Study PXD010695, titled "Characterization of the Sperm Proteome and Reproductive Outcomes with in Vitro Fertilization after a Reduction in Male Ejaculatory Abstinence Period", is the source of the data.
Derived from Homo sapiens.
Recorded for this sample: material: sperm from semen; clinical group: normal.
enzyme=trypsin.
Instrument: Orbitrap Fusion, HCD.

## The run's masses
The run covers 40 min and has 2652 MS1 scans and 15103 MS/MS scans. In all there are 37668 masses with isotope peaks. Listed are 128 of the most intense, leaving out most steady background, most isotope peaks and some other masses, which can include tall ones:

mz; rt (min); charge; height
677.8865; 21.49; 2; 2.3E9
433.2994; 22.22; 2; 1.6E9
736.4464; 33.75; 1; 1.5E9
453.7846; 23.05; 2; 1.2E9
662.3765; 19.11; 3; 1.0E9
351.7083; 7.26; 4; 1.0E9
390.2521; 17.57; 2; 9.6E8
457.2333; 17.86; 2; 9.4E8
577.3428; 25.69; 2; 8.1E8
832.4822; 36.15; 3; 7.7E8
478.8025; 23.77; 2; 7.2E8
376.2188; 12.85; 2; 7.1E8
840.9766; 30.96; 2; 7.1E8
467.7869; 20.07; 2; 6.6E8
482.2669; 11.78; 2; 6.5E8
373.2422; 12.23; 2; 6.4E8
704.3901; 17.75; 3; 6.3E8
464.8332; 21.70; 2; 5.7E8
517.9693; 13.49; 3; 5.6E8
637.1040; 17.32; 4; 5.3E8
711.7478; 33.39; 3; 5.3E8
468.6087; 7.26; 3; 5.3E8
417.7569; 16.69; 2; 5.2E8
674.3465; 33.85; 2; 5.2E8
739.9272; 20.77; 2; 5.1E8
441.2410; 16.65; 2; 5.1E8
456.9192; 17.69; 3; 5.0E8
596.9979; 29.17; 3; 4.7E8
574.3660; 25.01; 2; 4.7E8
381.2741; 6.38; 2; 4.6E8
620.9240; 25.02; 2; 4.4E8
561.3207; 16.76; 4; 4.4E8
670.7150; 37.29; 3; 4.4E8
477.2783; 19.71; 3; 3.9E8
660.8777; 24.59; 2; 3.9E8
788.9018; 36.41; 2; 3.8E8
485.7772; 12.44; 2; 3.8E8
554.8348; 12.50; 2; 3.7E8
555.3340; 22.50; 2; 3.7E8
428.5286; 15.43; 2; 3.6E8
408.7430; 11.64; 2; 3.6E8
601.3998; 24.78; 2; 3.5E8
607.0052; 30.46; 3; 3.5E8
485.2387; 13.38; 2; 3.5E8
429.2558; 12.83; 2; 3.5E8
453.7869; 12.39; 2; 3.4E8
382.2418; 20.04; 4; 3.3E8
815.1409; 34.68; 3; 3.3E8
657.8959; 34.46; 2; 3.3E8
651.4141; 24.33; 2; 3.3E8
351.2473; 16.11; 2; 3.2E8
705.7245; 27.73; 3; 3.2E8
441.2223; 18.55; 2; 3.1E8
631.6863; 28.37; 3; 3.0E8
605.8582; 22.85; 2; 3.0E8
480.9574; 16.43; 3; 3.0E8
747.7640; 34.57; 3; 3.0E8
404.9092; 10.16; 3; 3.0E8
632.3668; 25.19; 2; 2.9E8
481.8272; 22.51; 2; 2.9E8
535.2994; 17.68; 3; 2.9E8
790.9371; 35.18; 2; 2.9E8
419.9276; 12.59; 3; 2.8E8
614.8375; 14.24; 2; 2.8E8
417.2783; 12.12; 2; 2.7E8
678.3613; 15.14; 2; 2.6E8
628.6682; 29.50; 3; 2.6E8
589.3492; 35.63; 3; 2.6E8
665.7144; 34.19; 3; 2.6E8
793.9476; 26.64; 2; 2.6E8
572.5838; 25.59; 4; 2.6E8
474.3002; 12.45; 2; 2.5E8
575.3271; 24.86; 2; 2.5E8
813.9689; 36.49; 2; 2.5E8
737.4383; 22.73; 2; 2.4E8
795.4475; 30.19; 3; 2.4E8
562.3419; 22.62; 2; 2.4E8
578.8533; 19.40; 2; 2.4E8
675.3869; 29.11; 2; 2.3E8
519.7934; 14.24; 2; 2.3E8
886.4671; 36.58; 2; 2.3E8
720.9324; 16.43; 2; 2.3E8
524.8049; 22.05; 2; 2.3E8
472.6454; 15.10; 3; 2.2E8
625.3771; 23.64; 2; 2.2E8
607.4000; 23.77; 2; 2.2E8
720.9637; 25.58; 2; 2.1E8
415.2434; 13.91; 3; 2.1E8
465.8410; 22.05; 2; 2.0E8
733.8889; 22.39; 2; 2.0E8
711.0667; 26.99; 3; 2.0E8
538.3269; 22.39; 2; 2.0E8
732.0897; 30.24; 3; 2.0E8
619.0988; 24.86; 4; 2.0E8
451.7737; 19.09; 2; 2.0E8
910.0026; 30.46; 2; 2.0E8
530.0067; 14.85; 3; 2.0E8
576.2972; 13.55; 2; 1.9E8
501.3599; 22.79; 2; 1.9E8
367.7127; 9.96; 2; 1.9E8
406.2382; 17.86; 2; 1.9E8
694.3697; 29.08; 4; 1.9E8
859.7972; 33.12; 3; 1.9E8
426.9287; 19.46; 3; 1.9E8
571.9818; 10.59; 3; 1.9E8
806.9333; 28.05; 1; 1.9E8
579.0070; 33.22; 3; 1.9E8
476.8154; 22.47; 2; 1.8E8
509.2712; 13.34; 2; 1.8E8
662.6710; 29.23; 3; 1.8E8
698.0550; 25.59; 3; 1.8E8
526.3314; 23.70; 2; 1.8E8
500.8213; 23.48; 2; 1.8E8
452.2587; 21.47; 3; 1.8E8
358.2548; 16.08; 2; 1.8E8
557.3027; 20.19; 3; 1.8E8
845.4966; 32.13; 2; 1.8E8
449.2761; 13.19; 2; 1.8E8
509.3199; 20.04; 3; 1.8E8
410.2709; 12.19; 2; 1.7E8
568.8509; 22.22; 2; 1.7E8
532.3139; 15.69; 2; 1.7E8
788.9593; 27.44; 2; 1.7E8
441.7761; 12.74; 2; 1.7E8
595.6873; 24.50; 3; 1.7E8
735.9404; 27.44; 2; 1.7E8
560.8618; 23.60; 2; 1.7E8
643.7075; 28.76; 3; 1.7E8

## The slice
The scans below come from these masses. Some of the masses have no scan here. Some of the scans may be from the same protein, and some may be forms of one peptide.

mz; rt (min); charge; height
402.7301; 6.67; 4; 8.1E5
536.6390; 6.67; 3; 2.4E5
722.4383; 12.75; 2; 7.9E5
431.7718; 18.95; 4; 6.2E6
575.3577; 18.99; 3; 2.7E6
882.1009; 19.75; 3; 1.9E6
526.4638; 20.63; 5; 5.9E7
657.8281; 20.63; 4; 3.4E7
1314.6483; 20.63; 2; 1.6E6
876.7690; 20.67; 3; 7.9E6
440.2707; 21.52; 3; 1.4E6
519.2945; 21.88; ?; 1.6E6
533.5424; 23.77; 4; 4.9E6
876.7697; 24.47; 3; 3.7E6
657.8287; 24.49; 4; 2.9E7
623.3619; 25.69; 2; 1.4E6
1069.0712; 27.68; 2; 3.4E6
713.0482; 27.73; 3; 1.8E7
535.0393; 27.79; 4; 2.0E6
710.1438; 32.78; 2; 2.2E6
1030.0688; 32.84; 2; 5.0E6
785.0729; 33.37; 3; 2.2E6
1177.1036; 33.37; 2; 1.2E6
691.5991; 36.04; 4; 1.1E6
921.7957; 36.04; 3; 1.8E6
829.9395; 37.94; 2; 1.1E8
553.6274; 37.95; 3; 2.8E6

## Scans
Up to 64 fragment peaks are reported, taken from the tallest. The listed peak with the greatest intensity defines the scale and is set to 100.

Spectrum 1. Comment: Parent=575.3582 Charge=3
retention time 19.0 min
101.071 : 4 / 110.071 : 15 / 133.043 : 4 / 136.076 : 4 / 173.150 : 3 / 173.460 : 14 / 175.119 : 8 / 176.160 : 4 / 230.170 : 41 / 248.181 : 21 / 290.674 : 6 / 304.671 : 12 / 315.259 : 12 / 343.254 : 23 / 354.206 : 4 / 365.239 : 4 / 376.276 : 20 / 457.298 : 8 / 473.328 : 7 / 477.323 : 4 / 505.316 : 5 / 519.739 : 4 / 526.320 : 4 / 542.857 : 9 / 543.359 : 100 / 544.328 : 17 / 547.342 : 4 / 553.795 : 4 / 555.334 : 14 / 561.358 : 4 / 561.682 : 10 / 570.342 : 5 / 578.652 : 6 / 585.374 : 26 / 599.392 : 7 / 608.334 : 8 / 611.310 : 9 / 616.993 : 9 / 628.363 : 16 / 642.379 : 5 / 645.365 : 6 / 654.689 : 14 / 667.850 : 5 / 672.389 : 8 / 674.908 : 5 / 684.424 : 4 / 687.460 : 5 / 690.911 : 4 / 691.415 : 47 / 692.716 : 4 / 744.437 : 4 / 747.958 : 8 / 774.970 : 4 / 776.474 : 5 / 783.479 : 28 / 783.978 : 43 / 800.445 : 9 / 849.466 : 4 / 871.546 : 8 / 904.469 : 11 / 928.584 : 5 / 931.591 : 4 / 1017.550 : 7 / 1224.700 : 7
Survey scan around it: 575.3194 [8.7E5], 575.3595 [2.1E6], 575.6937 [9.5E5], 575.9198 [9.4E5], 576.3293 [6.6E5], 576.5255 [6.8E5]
Rank 1: (tmt)-LPN(deam)LGK(tmt)HEK(tmt) [95%]
Peaks accounted for: 110.071 H immonium | 230.170 cleaved tag | 315.259 a_1 | 343.254 b_1 | 376.276 y_1 | 505.316 y_2 | 555.334 b_3 | 585.374 y_6++ | 642.379 y_3 | 674.908 b_8++ | 691.415 y_8++

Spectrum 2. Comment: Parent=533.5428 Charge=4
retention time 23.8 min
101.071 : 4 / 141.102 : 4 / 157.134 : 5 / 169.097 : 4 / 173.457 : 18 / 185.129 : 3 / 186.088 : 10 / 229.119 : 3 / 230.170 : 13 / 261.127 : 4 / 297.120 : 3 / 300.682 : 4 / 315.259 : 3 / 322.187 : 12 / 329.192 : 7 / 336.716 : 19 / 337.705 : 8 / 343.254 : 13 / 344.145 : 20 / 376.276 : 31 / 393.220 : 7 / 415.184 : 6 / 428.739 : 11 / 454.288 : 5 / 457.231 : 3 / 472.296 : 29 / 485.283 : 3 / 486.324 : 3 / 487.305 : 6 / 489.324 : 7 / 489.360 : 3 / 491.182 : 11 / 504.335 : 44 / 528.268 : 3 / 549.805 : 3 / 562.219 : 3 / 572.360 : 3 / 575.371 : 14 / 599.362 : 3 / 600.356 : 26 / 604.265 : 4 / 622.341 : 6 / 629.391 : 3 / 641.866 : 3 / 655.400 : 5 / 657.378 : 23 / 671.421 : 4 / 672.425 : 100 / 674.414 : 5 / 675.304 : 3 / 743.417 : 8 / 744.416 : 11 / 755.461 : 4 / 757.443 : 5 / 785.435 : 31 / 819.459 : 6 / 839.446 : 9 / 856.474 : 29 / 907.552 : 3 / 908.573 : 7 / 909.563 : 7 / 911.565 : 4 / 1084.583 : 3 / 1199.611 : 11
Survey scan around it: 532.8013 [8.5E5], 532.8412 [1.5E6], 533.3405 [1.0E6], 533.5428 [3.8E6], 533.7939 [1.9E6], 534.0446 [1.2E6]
Rank 1: (tmt)-LEQGQAIDDLM(ox)PAQK(tmt) [99%]
Peaks accounted for: 101.071 Q immonium | 141.102 internal PA-CO | 157.134 internal AI-CO | 169.097 internal PA | 185.129 internal AI | 186.088 internal QG | 229.119 internal ID | 230.170 cleaved tag | 261.127 internal LM(ox) | 315.259 a_1 | 336.716 y_4++ | 343.254 b_1 | 344.145 internal IDD | 376.276 y_1 | 415.184 internal AIDD | 454.288 b_2-H2O | 457.231 internal IDDL | 472.296 b_2 | 486.324 y_2-H2O | 487.305 y_2-NH3 | 491.182 internal DDLM(ox) | 504.335 y_2 | 572.360 a_3 | 575.371 y_3 | 600.356 b_3 | 655.400 y_4-NH3 | 657.378 b_4 | 672.425 y_4 | 755.461 y_5-CH4SO | 757.443 a_5 | 785.435 b_5 | 819.459 y_5 | 839.446 b_6-NH3 | 856.474 b_6 | 1084.583 b_8 | 1199.611 b_9

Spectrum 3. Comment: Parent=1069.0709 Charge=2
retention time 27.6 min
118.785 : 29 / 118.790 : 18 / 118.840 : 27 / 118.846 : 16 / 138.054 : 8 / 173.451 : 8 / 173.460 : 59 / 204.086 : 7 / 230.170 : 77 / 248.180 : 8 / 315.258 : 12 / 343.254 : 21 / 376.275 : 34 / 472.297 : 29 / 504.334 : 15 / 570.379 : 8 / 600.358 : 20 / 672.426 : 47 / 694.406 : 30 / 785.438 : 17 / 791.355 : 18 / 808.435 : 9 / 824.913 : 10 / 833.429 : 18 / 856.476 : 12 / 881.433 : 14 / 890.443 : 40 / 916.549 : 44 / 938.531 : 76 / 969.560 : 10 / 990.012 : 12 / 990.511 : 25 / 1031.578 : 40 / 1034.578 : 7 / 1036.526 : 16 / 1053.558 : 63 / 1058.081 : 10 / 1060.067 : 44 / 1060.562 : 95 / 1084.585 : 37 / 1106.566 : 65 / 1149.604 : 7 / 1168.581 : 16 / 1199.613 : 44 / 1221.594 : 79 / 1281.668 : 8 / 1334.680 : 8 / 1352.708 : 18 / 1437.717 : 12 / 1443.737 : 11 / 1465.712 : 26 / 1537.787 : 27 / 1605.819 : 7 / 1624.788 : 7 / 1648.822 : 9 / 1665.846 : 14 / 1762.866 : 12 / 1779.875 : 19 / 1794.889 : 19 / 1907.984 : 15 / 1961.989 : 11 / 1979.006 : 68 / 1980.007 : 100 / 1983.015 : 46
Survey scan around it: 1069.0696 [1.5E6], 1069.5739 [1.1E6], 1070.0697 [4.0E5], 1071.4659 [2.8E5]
Compared with scan 2, this peptide measures about 5.99 Da heavier. The peaks in common include scan 2's b_1, b_2, b_3, b_5, b_6, y_1, y_2 and y_4.
Rank 1: (tmt)-LEQGQAIDDLMPAQK(tmt) plus a sodium ion in place of a proton (+21.982 Da), site not determined [90%]
Peaks accounted for: 230.170 cleaved tag | 315.258 a_1 | 343.254 b_1 | 376.275 y_1 | 472.297 b_2 | 504.334 y_2 | 600.358 b_3 | 672.426 y_4 | 785.438 b_5 | 824.913 y_13-NH3++ | 833.429 y_13++ | 856.476 b_6 | 916.549 y_6 | 969.560 b_7 | 1031.578 y_7 | 1060.067 precursor-H2O++ | 1060.562 precursor-NH3++ | 1106.566 b_8 | 1168.581 y_8 | 1221.594 b_9 | 1281.668 y_9 | 1334.680 b_10 | 1352.708 y_10 | 1437.717 a_11 | 1465.712 b_11 | 1537.787 y_12 | 1648.822 y_13-NH3 | 1665.846 y_13 | 1794.889 y_14

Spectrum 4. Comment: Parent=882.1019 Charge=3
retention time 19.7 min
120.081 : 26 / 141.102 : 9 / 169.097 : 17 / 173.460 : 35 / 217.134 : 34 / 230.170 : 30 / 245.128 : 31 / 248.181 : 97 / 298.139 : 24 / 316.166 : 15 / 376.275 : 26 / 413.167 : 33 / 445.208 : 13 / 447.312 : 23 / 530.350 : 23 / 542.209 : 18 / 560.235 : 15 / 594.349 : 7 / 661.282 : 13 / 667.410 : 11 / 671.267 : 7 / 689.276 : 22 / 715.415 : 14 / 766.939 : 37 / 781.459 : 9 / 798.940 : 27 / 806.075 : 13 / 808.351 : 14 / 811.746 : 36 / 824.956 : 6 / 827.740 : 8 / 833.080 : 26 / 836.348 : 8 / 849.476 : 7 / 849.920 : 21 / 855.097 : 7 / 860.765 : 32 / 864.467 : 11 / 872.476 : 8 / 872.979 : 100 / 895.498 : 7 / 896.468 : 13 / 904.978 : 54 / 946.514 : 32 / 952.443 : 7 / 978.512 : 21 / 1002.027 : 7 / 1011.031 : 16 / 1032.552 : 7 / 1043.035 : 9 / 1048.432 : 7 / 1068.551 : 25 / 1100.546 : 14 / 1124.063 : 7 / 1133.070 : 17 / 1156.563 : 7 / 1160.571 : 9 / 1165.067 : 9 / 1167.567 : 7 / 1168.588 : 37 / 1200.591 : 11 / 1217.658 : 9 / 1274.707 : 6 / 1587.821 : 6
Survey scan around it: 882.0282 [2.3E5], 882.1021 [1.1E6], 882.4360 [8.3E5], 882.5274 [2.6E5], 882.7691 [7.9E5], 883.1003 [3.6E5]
Rank 1: (tmt)-FPAEDEFPDLSAHNNHM(ox)AK(tmt) [60%]
Peaks accounted for: 120.081 F immonium | 230.170 cleaved tag | 376.275 y_1 | 447.312 y_2 | 530.350 y_3-CH4SO | 594.349 y_3 | 667.410 y_4-CH4SO | 860.765 precursor-CH4SO+++ | 895.498 y_6-CH4SO | 1032.552 y_7-CH4SO | 1167.567 y_8

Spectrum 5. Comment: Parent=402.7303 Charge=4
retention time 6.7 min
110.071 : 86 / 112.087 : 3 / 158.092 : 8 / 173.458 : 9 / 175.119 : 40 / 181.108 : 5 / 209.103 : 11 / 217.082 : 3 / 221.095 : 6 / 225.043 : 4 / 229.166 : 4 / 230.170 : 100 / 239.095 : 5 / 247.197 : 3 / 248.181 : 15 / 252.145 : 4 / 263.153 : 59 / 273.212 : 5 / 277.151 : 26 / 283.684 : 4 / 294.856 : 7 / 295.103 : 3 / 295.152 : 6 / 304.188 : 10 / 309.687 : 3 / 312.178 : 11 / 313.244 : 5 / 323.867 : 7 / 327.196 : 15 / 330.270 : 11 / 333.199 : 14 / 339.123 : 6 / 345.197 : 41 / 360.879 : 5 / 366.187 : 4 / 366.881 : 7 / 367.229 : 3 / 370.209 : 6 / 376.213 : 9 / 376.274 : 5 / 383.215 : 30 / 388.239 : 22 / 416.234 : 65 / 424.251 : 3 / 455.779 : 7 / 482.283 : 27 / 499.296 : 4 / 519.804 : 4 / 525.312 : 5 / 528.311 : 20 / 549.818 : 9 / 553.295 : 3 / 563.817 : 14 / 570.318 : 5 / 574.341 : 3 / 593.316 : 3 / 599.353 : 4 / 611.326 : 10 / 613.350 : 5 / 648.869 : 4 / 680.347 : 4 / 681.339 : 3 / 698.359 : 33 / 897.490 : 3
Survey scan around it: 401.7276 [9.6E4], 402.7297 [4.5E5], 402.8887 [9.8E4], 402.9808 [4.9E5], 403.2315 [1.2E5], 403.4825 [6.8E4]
Rank 1: (tmt)-DAHK(tmt)SEVAHR [99%]
Peaks accounted for: 110.071 H immonium | 112.087 R-NH3 immonium | 158.092 y_1-NH3 | 175.119 y_1 | 181.108 internal AH-CO | 209.103 internal AH | 217.082 internal SE | 230.170 cleaved tag | 277.151 b_3++ | 295.152 y_2-NH3 | 304.188 b_4+++ | 312.178 y_2 | 333.199 b_5+++ | 345.197 b_1 | 366.187 y_3-NH3 | 376.213 b_6+++ | 383.215 y_3 | 388.239 a_2 | 416.234 b_2 | 455.779 b_4++ | 482.283 y_4 | 499.296 b_5++ | 519.804 y_7-NH3++ | 528.311 y_7++ | 553.295 b_3 | 563.817 b_6++ | 574.341 internal K(tmt)SE | 593.316 y_5-H2O | 611.326 y_5 | 613.350 b_7++ | 648.869 b_8++ | 680.347 y_6-H2O | 698.359 y_6

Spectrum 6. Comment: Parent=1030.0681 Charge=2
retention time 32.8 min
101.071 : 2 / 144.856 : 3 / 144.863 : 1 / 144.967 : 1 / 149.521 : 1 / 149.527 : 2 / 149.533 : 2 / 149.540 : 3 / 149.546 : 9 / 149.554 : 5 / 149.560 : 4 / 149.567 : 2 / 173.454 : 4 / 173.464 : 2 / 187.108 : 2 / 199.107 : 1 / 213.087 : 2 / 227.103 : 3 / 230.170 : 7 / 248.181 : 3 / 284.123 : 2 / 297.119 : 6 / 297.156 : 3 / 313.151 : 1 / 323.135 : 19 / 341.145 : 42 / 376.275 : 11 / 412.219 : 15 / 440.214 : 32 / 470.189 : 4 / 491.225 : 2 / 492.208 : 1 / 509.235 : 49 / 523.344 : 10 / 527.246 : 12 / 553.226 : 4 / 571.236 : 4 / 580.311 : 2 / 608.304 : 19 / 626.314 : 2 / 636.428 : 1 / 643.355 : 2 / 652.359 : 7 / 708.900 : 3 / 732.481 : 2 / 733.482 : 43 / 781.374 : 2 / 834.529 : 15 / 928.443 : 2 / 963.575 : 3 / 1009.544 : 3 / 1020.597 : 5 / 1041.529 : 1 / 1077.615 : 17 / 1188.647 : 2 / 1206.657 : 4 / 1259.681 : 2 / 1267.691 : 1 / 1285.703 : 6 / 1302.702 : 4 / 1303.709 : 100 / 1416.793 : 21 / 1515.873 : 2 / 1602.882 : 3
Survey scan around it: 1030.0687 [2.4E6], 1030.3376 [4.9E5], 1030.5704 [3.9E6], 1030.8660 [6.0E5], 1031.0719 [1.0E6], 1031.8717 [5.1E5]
Rank 1: no peptide assigned

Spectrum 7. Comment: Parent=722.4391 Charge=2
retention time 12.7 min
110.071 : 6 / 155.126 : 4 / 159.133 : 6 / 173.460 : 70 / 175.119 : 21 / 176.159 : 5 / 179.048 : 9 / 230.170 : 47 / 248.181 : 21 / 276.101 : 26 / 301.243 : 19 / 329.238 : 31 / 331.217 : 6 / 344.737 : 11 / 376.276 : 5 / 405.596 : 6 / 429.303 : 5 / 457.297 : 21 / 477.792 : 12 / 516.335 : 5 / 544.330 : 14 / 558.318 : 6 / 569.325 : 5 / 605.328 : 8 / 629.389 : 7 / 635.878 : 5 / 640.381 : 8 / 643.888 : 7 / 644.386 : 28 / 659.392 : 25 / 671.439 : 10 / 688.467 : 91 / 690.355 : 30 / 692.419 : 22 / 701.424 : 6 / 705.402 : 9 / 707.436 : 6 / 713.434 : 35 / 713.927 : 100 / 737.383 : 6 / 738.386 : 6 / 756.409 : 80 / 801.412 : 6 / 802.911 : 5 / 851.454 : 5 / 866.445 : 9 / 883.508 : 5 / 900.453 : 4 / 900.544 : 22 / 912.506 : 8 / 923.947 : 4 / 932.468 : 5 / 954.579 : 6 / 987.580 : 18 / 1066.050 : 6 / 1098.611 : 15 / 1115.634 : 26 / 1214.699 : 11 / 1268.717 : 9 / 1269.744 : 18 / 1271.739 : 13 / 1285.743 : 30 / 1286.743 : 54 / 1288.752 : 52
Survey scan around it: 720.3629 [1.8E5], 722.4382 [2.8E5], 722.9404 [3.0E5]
Rank 1: (tmt)-VQSPDGVK(tmt)R [99%]
Peaks accounted for: 175.119 y_1 | 230.170 cleaved tag | 301.243 a_1 | 329.238 b_1 | 344.737 y_4++ | 429.303 a_2 | 457.297 b_2 | 516.335 a_3 | 544.330 b_3 | 558.318 y_8++ | 671.439 y_4-NH3 | 688.467 y_4 | 713.434 precursor-H2O++ | 713.927 precursor-NH3++ | 756.409 b_5 | 900.544 y_6 | 912.506 b_7 | 987.580 y_7 | 1098.611 y_8-NH3 | 1115.634 y_8

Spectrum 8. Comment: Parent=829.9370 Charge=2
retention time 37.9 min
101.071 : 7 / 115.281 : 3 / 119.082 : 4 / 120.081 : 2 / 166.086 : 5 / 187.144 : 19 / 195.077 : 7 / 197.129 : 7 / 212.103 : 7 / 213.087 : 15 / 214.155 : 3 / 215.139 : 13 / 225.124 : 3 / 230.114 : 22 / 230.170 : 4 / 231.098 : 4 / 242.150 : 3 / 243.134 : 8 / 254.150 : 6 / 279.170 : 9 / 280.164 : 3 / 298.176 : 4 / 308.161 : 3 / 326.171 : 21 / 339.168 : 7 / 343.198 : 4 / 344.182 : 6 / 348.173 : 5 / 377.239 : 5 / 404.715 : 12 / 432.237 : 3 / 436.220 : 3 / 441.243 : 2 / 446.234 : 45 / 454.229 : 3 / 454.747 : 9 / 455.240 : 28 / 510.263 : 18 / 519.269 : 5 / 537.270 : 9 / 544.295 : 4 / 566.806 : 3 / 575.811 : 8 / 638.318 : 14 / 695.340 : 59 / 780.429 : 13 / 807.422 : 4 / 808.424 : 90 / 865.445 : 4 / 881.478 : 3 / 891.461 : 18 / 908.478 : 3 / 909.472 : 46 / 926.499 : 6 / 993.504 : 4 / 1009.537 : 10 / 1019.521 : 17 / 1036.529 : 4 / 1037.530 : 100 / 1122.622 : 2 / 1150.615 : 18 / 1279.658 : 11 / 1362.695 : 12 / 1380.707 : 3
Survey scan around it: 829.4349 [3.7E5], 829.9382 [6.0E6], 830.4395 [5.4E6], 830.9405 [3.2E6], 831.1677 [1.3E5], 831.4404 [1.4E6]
Rank 1: (tmt)-FC(cam)TGLTQIETLF [99%]
Peaks accounted for: 101.071 Q immonium | 120.081 F immonium | 166.086 y_1 | 187.144 internal LT-CO | 197.129 internal LT-H2O | 212.103 internal TQ-H2O | 213.087 internal ET-H2O | 214.155 internal QI-CO | 215.139 internal LT | 225.124 internal IE-H2O | 230.114 internal TQ | 230.170 cleaved tag | 231.098 internal ET | 242.150 internal QI | 243.134 internal IE | 279.170 y_2 | 326.171 internal IET-H2O | 343.198 internal LTQ | 344.182 internal IET | 377.239 b_1 | 537.270 b_2 | 638.318 b_3 | 695.340 b_4 | 780.429 a_5 | 808.424 b_5 | 881.478 a_6 | 891.461 b_6-H2O | 909.472 b_6 | 1009.537 a_7 | 1019.521 b_7-H2O | 1037.530 b_7 | 1122.622 a_8 | 1150.615 b_8 | 1279.658 b_9 | 1362.695 b_10-H2O | 1380.707 b_10

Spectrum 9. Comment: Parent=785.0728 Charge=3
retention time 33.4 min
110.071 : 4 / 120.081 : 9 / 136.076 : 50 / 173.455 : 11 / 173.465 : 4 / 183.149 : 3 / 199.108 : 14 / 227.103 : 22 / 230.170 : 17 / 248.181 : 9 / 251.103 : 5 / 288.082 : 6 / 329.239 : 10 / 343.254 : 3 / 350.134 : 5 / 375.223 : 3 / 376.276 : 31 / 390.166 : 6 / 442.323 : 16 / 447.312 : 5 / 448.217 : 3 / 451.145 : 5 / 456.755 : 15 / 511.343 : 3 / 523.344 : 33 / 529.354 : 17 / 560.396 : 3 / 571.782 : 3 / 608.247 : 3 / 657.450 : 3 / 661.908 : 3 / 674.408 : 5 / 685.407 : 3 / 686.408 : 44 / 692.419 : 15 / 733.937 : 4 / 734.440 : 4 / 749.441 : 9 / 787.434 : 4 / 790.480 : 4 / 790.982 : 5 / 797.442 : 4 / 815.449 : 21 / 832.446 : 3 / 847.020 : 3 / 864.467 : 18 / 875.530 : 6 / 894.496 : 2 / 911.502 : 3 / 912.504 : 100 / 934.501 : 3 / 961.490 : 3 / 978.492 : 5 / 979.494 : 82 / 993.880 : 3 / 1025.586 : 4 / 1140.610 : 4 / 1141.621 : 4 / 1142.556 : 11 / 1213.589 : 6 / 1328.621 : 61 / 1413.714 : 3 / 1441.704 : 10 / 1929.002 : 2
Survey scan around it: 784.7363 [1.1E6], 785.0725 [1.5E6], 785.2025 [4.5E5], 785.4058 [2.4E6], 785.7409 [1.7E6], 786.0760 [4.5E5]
Rank 1: (tmt)-VISYGDDYADLPEYFK(tmt) [99%]
Peaks accounted for: 120.081 F immonium | 136.076 Y immonium | 199.108 internal PE-CO | 227.103 internal PE | 230.170 cleaved tag | 251.103 internal SY | 288.082 internal GDD | 329.239 b_1 | 350.134 internal DYA | 376.276 y_1 | 390.166 internal PEY | 442.323 b_2 | 451.145 internal YGDD | 456.755 y_5++ | 511.343 b_3-H2O | 523.344 y_2 | 529.354 b_3 | 674.408 b_4-H2O | 686.408 y_3 | 692.419 b_4 | 749.441 b_5 | 797.442 y_4-H2O | 815.449 y_4 | 864.467 b_6 | 894.496 y_5-H2O | 912.504 y_5 | 961.490 b_7-H2O | 979.494 b_7 | 1025.586 y_6 | 1140.610 y_7 | 1141.621 y_7 isotope | 1142.556 b_8 | 1213.589 b_9 | 1328.621 b_10 | 1413.714 a_11 | 1441.704 b_11

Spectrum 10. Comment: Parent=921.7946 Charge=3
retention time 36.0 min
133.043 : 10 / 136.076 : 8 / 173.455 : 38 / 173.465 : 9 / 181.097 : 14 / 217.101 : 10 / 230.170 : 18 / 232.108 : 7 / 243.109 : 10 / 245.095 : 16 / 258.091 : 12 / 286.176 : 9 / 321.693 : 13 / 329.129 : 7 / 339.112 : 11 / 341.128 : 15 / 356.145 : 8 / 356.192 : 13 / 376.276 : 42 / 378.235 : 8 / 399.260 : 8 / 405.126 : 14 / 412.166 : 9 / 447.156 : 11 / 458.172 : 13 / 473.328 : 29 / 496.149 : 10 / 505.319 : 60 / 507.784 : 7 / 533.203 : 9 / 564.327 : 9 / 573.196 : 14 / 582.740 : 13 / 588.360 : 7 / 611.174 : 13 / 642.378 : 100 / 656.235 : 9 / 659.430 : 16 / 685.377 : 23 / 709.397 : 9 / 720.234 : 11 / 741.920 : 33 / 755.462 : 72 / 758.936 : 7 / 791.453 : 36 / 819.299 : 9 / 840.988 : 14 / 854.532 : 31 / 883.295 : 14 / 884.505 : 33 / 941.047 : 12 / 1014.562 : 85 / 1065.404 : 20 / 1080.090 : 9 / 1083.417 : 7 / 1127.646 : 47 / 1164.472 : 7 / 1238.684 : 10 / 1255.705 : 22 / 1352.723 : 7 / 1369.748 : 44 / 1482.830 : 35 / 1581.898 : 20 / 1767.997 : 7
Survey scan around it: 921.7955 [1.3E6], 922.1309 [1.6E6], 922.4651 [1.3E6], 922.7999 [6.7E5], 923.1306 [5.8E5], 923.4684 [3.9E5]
Rank 1: M(ox)PC(cam)AEDYLSVVLNQLC(cam)VLHEK(tmt) [95%]
Peaks accounted for: 133.043 C(cam) immonium | 136.076 Y immonium | 181.097 b_2-CH4SO | 217.101 a_2 | 230.170 cleaved tag | 243.109 internal NQ | 245.095 b_2 | 258.091 internal PC(cam) | 286.176 internal SVV | 321.693 y_3++ | 329.129 internal PC(cam)A | 341.128 b_3-CH4SO | 356.192 internal LNQ | 376.276 y_1 | 378.235 y_4++ | 399.260 internal LSVV | 405.126 b_3 | 412.166 b_4-CH4SO | 458.172 internal PC(cam)AE | 505.319 y_2 | 507.784 y_6++ | 564.327 y_7++ | 573.196 internal PC(cam)AED | 642.378 y_3 | 656.235 b_6-CH4SO | 685.377 y_9++ | 720.234 b_6 | 741.920 y_10++ | 755.462 y_4 | 791.453 y_11++ | 819.299 b_7-CH4SO | 840.988 y_12++ | 854.532 y_5 | 883.295 b_7 | 884.505 y_13++ | 941.047 y_14++ | 1014.562 y_6 | 1065.404 b_9-H2O | 1080.090 y_16++ | 1083.417 b_9 | 1127.646 y_7 | 1164.472 b_10-H2O | 1238.684 y_8-NH3 | 1255.705 y_8 | 1352.723 y_9-NH3 | 1369.748 y_9 | 1482.830 y_10 | 1581.898 y_11 | 1767.997 y_13

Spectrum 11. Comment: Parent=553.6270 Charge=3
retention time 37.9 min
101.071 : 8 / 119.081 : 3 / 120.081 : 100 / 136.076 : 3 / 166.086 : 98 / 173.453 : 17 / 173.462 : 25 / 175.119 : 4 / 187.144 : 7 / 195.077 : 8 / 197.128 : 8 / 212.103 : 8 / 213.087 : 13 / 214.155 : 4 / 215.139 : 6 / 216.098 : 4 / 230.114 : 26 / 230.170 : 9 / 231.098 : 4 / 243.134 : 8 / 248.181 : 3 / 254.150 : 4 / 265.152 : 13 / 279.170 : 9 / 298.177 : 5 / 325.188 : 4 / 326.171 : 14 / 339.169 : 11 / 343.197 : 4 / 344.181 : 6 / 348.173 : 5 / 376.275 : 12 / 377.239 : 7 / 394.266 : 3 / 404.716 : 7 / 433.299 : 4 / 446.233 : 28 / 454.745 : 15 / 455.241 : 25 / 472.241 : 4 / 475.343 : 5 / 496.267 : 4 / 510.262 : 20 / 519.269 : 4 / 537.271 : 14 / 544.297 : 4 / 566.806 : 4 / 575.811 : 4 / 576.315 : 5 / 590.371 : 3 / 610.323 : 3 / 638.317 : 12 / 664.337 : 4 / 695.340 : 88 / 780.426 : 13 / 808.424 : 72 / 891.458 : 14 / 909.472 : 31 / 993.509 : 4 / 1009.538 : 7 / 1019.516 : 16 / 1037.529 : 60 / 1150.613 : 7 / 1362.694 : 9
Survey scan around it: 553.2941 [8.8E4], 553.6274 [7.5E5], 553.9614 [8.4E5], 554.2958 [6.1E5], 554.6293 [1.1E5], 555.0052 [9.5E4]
The same neutral mass as scan 8, in a different charge state and at about the same time. The peaks in common include that scan's b_3, b_4, b_5, b_6, b_7, b_8, y_1 and y_2.
Rank 1: (tmt)-FC(cam)TGLTQIETLF [99%]
Peaks accounted for: 101.071 Q immonium | 120.081 F immonium | 166.086 y_1 | 187.144 internal LT-CO | 197.128 internal LT-H2O | 212.103 internal TQ-H2O | 213.087 internal ET-H2O | 215.139 internal LT | 230.114 internal TQ | 230.170 cleaved tag | 231.098 internal ET | 243.134 internal IE | 279.170 y_2 | 325.188 internal LTQ-H2O | 326.171 internal IET-H2O | 343.197 internal LTQ | 344.181 internal IET | 377.239 b_1 | 472.241 internal TQIE | 537.271 b_2 | 610.323 a_3 | 638.317 b_3 | 695.340 b_4 | 780.426 a_5 | 808.424 b_5 | 891.458 b_6-H2O | 909.472 b_6 | 1009.538 a_7 | 1019.516 b_7-H2O | 1037.529 b_7 | 1150.613 b_8 | 1362.694 b_10-H2O

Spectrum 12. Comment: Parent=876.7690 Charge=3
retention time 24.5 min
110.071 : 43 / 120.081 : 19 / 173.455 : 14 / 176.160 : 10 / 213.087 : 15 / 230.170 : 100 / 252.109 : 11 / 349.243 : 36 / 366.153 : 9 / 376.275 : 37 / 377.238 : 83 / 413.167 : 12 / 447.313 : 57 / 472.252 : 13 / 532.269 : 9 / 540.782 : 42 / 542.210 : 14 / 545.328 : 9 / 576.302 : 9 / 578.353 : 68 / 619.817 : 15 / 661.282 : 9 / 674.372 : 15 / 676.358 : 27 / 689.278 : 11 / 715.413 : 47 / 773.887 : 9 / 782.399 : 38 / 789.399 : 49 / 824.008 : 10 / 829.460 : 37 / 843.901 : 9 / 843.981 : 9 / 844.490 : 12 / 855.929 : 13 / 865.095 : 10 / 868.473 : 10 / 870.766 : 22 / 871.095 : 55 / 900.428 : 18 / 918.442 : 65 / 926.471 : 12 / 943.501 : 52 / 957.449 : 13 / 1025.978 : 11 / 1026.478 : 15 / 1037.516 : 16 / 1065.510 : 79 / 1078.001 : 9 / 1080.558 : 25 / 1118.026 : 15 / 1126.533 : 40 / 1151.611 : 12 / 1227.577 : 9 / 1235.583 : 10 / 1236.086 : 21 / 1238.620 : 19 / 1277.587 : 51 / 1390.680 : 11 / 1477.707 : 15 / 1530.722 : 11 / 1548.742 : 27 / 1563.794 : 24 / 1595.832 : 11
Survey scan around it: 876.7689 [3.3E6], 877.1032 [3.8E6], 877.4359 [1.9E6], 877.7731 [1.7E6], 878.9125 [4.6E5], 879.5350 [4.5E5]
Rank 1: (tmt)-FPAEDEFPDLSAHNNHMAK(tmt) [99%]
Peaks accounted for: 110.071 H immonium | 120.081 F immonium | 213.087 internal PD | 230.170 cleaved tag | 252.109 internal HN | 349.243 a_1 | 366.153 internal HNN | 376.275 y_1 | 377.238 b_1 | 413.167 internal PAED | 447.313 y_2 | 472.252 y_6++ | 532.269 y_7-NH3++ | 540.782 y_7++ | 542.210 internal PAEDE | 545.328 b_3 | 576.302 y_8++ | 578.353 y_3 | 619.817 y_9++ | 674.372 b_4 | 676.358 y_10++ | 689.278 internal PAEDEF | 715.413 y_4 | 773.887 y_12-NH3++ | 782.399 y_12++ | 789.399 b_5 | 829.460 y_5 | 855.929 y_13++ | 870.766 precursor-H2O+++ | 871.095 precursor-NH3+++ | 900.428 b_14++ | 918.442 b_6 | 926.471 y_6-NH3 | 943.501 y_6 | 957.449 b_15++ | 1025.978 b_16++ | 1026.478 b_16++ isotope | 1037.516 a_7 | 1065.510 b_7 | 1078.001 y_17++ | 1080.558 y_7 | 1126.533 y_18++ | 1238.620 y_9 | 1277.587 b_9 | 1390.680 b_10 | 1477.707 b_11 | 1530.722 b_12-H2O | 1548.742 b_12 | 1563.794 y_12

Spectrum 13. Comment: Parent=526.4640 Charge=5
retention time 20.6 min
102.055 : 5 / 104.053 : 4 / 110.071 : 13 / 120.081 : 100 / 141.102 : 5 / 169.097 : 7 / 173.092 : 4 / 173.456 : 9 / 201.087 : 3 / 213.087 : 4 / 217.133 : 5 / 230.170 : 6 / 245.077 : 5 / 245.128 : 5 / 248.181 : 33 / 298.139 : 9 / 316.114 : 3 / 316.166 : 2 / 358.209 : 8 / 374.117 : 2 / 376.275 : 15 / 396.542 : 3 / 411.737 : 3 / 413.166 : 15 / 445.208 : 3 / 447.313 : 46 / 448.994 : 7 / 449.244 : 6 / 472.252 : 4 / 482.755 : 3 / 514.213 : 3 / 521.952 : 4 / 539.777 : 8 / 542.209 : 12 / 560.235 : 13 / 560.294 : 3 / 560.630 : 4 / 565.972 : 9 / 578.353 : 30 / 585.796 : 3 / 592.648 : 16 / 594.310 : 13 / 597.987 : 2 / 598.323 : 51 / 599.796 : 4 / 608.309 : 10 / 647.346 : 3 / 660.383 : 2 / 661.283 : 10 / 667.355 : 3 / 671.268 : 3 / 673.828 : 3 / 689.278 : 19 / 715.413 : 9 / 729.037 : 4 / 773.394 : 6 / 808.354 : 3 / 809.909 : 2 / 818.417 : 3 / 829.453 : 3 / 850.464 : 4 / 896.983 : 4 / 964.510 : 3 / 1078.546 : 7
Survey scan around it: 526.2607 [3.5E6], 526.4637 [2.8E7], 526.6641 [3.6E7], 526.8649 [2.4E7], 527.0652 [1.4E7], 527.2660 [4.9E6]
The same neutral mass as scan 12, at another charge, but 4 min earlier. The peaks in common include that scan's y_1, y_2, y_3, y_4, y_5 and y_6++.
Rank 1: (tmt)-FPAEDEFPDLSAHNNHMAK(tmt) [90%]
Peaks accounted for: 102.055 E immonium | 104.053 M immonium | 110.071 H immonium | 120.081 F immonium | 230.170 cleaved tag | 298.139 internal PAE | 316.114 internal AED | 358.209 y_4++ | 374.117 internal EDE | 376.275 y_1 | 413.166 internal PAED | 447.313 y_2 | 472.252 y_6++ | 542.209 internal PAEDE | 578.353 y_3 | 667.355 y_10-H2O++ | 689.278 internal PAEDEF | 715.413 y_4 | 773.394 y_12-H2O++ | 829.453 y_5

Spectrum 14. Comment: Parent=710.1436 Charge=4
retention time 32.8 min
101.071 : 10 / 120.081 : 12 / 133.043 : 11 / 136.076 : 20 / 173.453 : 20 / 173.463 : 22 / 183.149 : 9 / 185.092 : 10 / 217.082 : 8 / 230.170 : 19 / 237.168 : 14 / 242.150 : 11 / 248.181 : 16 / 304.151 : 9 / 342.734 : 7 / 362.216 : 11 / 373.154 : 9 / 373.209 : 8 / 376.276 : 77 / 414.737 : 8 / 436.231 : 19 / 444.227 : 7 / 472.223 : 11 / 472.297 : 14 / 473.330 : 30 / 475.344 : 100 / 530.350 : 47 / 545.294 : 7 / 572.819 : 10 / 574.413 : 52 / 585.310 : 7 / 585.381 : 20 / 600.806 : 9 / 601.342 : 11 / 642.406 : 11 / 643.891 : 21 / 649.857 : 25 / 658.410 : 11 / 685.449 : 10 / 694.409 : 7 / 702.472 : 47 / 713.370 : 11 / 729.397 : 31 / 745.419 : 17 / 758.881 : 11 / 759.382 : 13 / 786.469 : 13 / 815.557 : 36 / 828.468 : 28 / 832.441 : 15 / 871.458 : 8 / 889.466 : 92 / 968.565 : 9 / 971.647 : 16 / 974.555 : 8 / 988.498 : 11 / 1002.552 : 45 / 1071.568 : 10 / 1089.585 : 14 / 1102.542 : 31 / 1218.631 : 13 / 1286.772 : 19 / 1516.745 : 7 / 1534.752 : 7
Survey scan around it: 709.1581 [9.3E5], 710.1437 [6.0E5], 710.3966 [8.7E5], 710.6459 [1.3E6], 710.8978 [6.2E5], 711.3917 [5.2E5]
Rank 1: (tmt)-IELC(cam)SGLSEGGTTPSM(ox)GVLQVVK(tmt) selected as M+1 [90%]
Peaks accounted for: 101.071 Q immonium | 133.043 C(cam) immonium | 185.092 internal PS | 217.082 internal SE | 230.170 cleaved tag | 242.150 internal LQ | 376.276 y_1 | 472.297 b_2 | 475.344 y_2 | 574.413 y_3 | 585.381 b_3 | 685.449 y_4-NH3 | 702.472 y_4 | 745.419 b_4 | 815.557 y_5 | 832.441 b_5 | 871.458 b_6-H2O | 889.466 b_6 | 971.647 y_7 | 974.555 a_7 | 1002.552 b_7 | 1071.568 b_8-H2O | 1089.585 b_8 | 1218.631 b_9 | 1516.745 b_13-H2O | 1534.752 b_13

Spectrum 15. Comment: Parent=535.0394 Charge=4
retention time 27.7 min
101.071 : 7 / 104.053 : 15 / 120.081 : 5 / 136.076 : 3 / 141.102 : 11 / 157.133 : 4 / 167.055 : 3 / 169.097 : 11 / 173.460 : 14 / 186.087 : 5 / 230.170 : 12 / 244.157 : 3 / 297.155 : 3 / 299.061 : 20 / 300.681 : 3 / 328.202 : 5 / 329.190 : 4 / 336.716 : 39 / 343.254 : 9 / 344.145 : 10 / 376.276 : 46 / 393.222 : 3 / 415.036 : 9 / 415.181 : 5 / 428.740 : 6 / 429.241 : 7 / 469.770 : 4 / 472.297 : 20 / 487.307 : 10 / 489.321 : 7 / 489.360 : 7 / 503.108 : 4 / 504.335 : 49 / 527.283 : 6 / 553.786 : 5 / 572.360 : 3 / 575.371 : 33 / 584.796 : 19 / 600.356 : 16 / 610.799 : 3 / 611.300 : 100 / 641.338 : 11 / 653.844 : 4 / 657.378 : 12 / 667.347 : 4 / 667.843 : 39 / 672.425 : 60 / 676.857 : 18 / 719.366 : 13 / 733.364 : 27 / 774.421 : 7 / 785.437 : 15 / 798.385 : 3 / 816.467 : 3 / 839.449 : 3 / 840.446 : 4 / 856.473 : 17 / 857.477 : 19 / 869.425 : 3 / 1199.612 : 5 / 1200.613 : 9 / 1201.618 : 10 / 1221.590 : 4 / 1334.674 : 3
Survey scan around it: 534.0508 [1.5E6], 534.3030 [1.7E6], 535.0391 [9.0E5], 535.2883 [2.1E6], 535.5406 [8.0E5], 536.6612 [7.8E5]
Same neutral mass and time as scan 3, whose b_2, b_3, b_5, b_6, b_9, b_10, y_2 and y_4 are here too. So it is probably the same peptide, though this scan can't settle it alone.
Rank 1: unidentified

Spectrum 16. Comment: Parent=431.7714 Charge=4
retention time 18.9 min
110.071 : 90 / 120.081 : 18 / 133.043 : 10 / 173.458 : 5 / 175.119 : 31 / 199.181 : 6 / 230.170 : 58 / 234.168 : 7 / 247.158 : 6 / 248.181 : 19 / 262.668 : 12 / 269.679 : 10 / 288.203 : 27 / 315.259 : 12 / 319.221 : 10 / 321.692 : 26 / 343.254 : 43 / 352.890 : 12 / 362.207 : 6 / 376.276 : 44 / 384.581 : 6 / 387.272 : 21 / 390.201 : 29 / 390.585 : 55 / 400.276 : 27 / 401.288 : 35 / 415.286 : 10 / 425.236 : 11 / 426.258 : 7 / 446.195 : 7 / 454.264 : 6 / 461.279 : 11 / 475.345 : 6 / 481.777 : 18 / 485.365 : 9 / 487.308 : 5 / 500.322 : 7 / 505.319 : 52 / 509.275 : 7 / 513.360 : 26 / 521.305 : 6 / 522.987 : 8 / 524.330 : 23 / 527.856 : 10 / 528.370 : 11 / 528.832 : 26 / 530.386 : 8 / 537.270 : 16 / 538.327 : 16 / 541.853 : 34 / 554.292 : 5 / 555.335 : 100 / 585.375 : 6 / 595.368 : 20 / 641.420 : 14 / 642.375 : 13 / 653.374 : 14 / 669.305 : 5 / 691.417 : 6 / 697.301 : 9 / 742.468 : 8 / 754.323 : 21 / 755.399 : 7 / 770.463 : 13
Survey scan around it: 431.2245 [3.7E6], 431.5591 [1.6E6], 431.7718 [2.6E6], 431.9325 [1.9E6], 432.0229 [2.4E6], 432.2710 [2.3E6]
The same neutral mass as scan 1, at another charge and at about the same time. Shared peaks include that scan's b_1, b_3, y_1, y_2, y_3, y_6++ and y_8++.
Rank 1: (tmt)-LPN(deam)LGK(tmt)HEK(tmt) [98%]
Peaks accounted for: 110.071 H immonium | 230.170 cleaved tag | 315.259 a_1 | 321.692 y_3++ | 343.254 b_1 | 352.890 y_5+++ | 376.276 y_1 | 390.585 y_6+++ | 415.286 internal GK(tmt) | 461.279 y_8+++ | 487.308 y_2-H2O | 500.322 y_4++ | 505.319 y_2 | 528.370 internal LGK(tmt) | 528.832 y_5++ | 541.853 b_6++ | 555.335 b_3 | 585.375 y_6++ | 642.375 y_3 | 691.417 y_8++

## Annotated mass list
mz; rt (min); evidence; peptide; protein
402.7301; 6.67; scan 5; (tmt)-DAHK(tmt)SEVAHR; ALB
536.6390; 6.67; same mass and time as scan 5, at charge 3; (tmt)-DAHK(tmt)SEVAHR; ALB
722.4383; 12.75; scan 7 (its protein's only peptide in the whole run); (tmt)-VQSPDGVK(tmt)R; NPLOC4 (rests on one peptide)
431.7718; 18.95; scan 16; (tmt)-LPN(deam)LGK(tmt)HEK(tmt); CKB
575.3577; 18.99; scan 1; (tmt)-LPN(deam)LGK(tmt)HEK(tmt); CKB
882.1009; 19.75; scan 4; (tmt)-FPAEDEFPDLSAHNNHM(ox)AK(tmt) (uncertain); CKB, if the peptide is right
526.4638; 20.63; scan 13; (tmt)-FPAEDEFPDLSAHNNHMAK(tmt); CKB
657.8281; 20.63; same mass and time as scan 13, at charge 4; (tmt)-FPAEDEFPDLSAHNNHMAK(tmt); CKB
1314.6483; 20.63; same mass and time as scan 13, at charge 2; (tmt)-FPAEDEFPDLSAHNNHMAK(tmt); CKB
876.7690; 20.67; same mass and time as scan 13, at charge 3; (tmt)-FPAEDEFPDLSAHNNHMAK(tmt); CKB
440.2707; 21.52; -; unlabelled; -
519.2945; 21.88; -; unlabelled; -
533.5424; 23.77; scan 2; (tmt)-LEQGQAIDDLM(ox)PAQK(tmt); CKB
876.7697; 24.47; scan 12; (tmt)-FPAEDEFPDLSAHNNHMAK(tmt); CKB
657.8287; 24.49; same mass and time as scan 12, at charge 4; (tmt)-FPAEDEFPDLSAHNNHMAK(tmt); CKB
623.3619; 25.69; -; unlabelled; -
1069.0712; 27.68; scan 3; (tmt)-LEQGQAIDDLMPAQK(tmt) with a sodium ion in place of a proton (+21.982 Da) (unlocalised); CKB
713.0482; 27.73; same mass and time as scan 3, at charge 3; (tmt)-LEQGQAIDDLMPAQK(tmt) and a sodium ion in place of a proton (+21.982 Da), position not fixed by the fragments; CKB
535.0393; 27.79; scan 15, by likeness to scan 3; (tmt)-LEQGQAIDDLMPAQK(tmt) with a sodium ion in place of a proton (+21.982 Da) (unlocalised); CKB
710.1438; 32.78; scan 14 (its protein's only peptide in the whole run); (tmt)-IELC(cam)SGLSEGGTTPSM(ox)GVLQVVK(tmt) selected as M+1; CUTC (rests on one peptide)
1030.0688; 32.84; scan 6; unlabelled; -
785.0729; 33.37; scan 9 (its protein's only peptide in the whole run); (tmt)-VISYGDDYADLPEYFK(tmt); FAM118B (rests on one peptide)
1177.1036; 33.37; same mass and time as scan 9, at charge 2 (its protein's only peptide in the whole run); (tmt)-VISYGDDYADLPEYFK(tmt); FAM118B (rests on one peptide)
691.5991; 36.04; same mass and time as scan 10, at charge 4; M(ox)PC(cam)AEDYLSVVLNQLC(cam)VLHEK(tmt); ALB
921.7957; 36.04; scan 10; M(ox)PC(cam)AEDYLSVVLNQLC(cam)VLHEK(tmt); ALB
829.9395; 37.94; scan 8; (tmt)-FC(cam)TGLTQIETLF; CKB
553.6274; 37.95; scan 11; (tmt)-FC(cam)TGLTQIETLF; CKB

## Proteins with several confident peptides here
- Scans 1, 2, 3, 8, 11, 12, 13 and 16: 4 peptides of Creatine kinase B-type (CKB, P12277). These scans cover residues 14-32, 253-264, 299-307 and 367-381 of its 381 residues. Scan 4 may belong here too.
- Scans 5 and 10: 2 peptides of Albumin (ALB, P02768). These scans cover residues 25-34 and 470-490 of its 609 residues.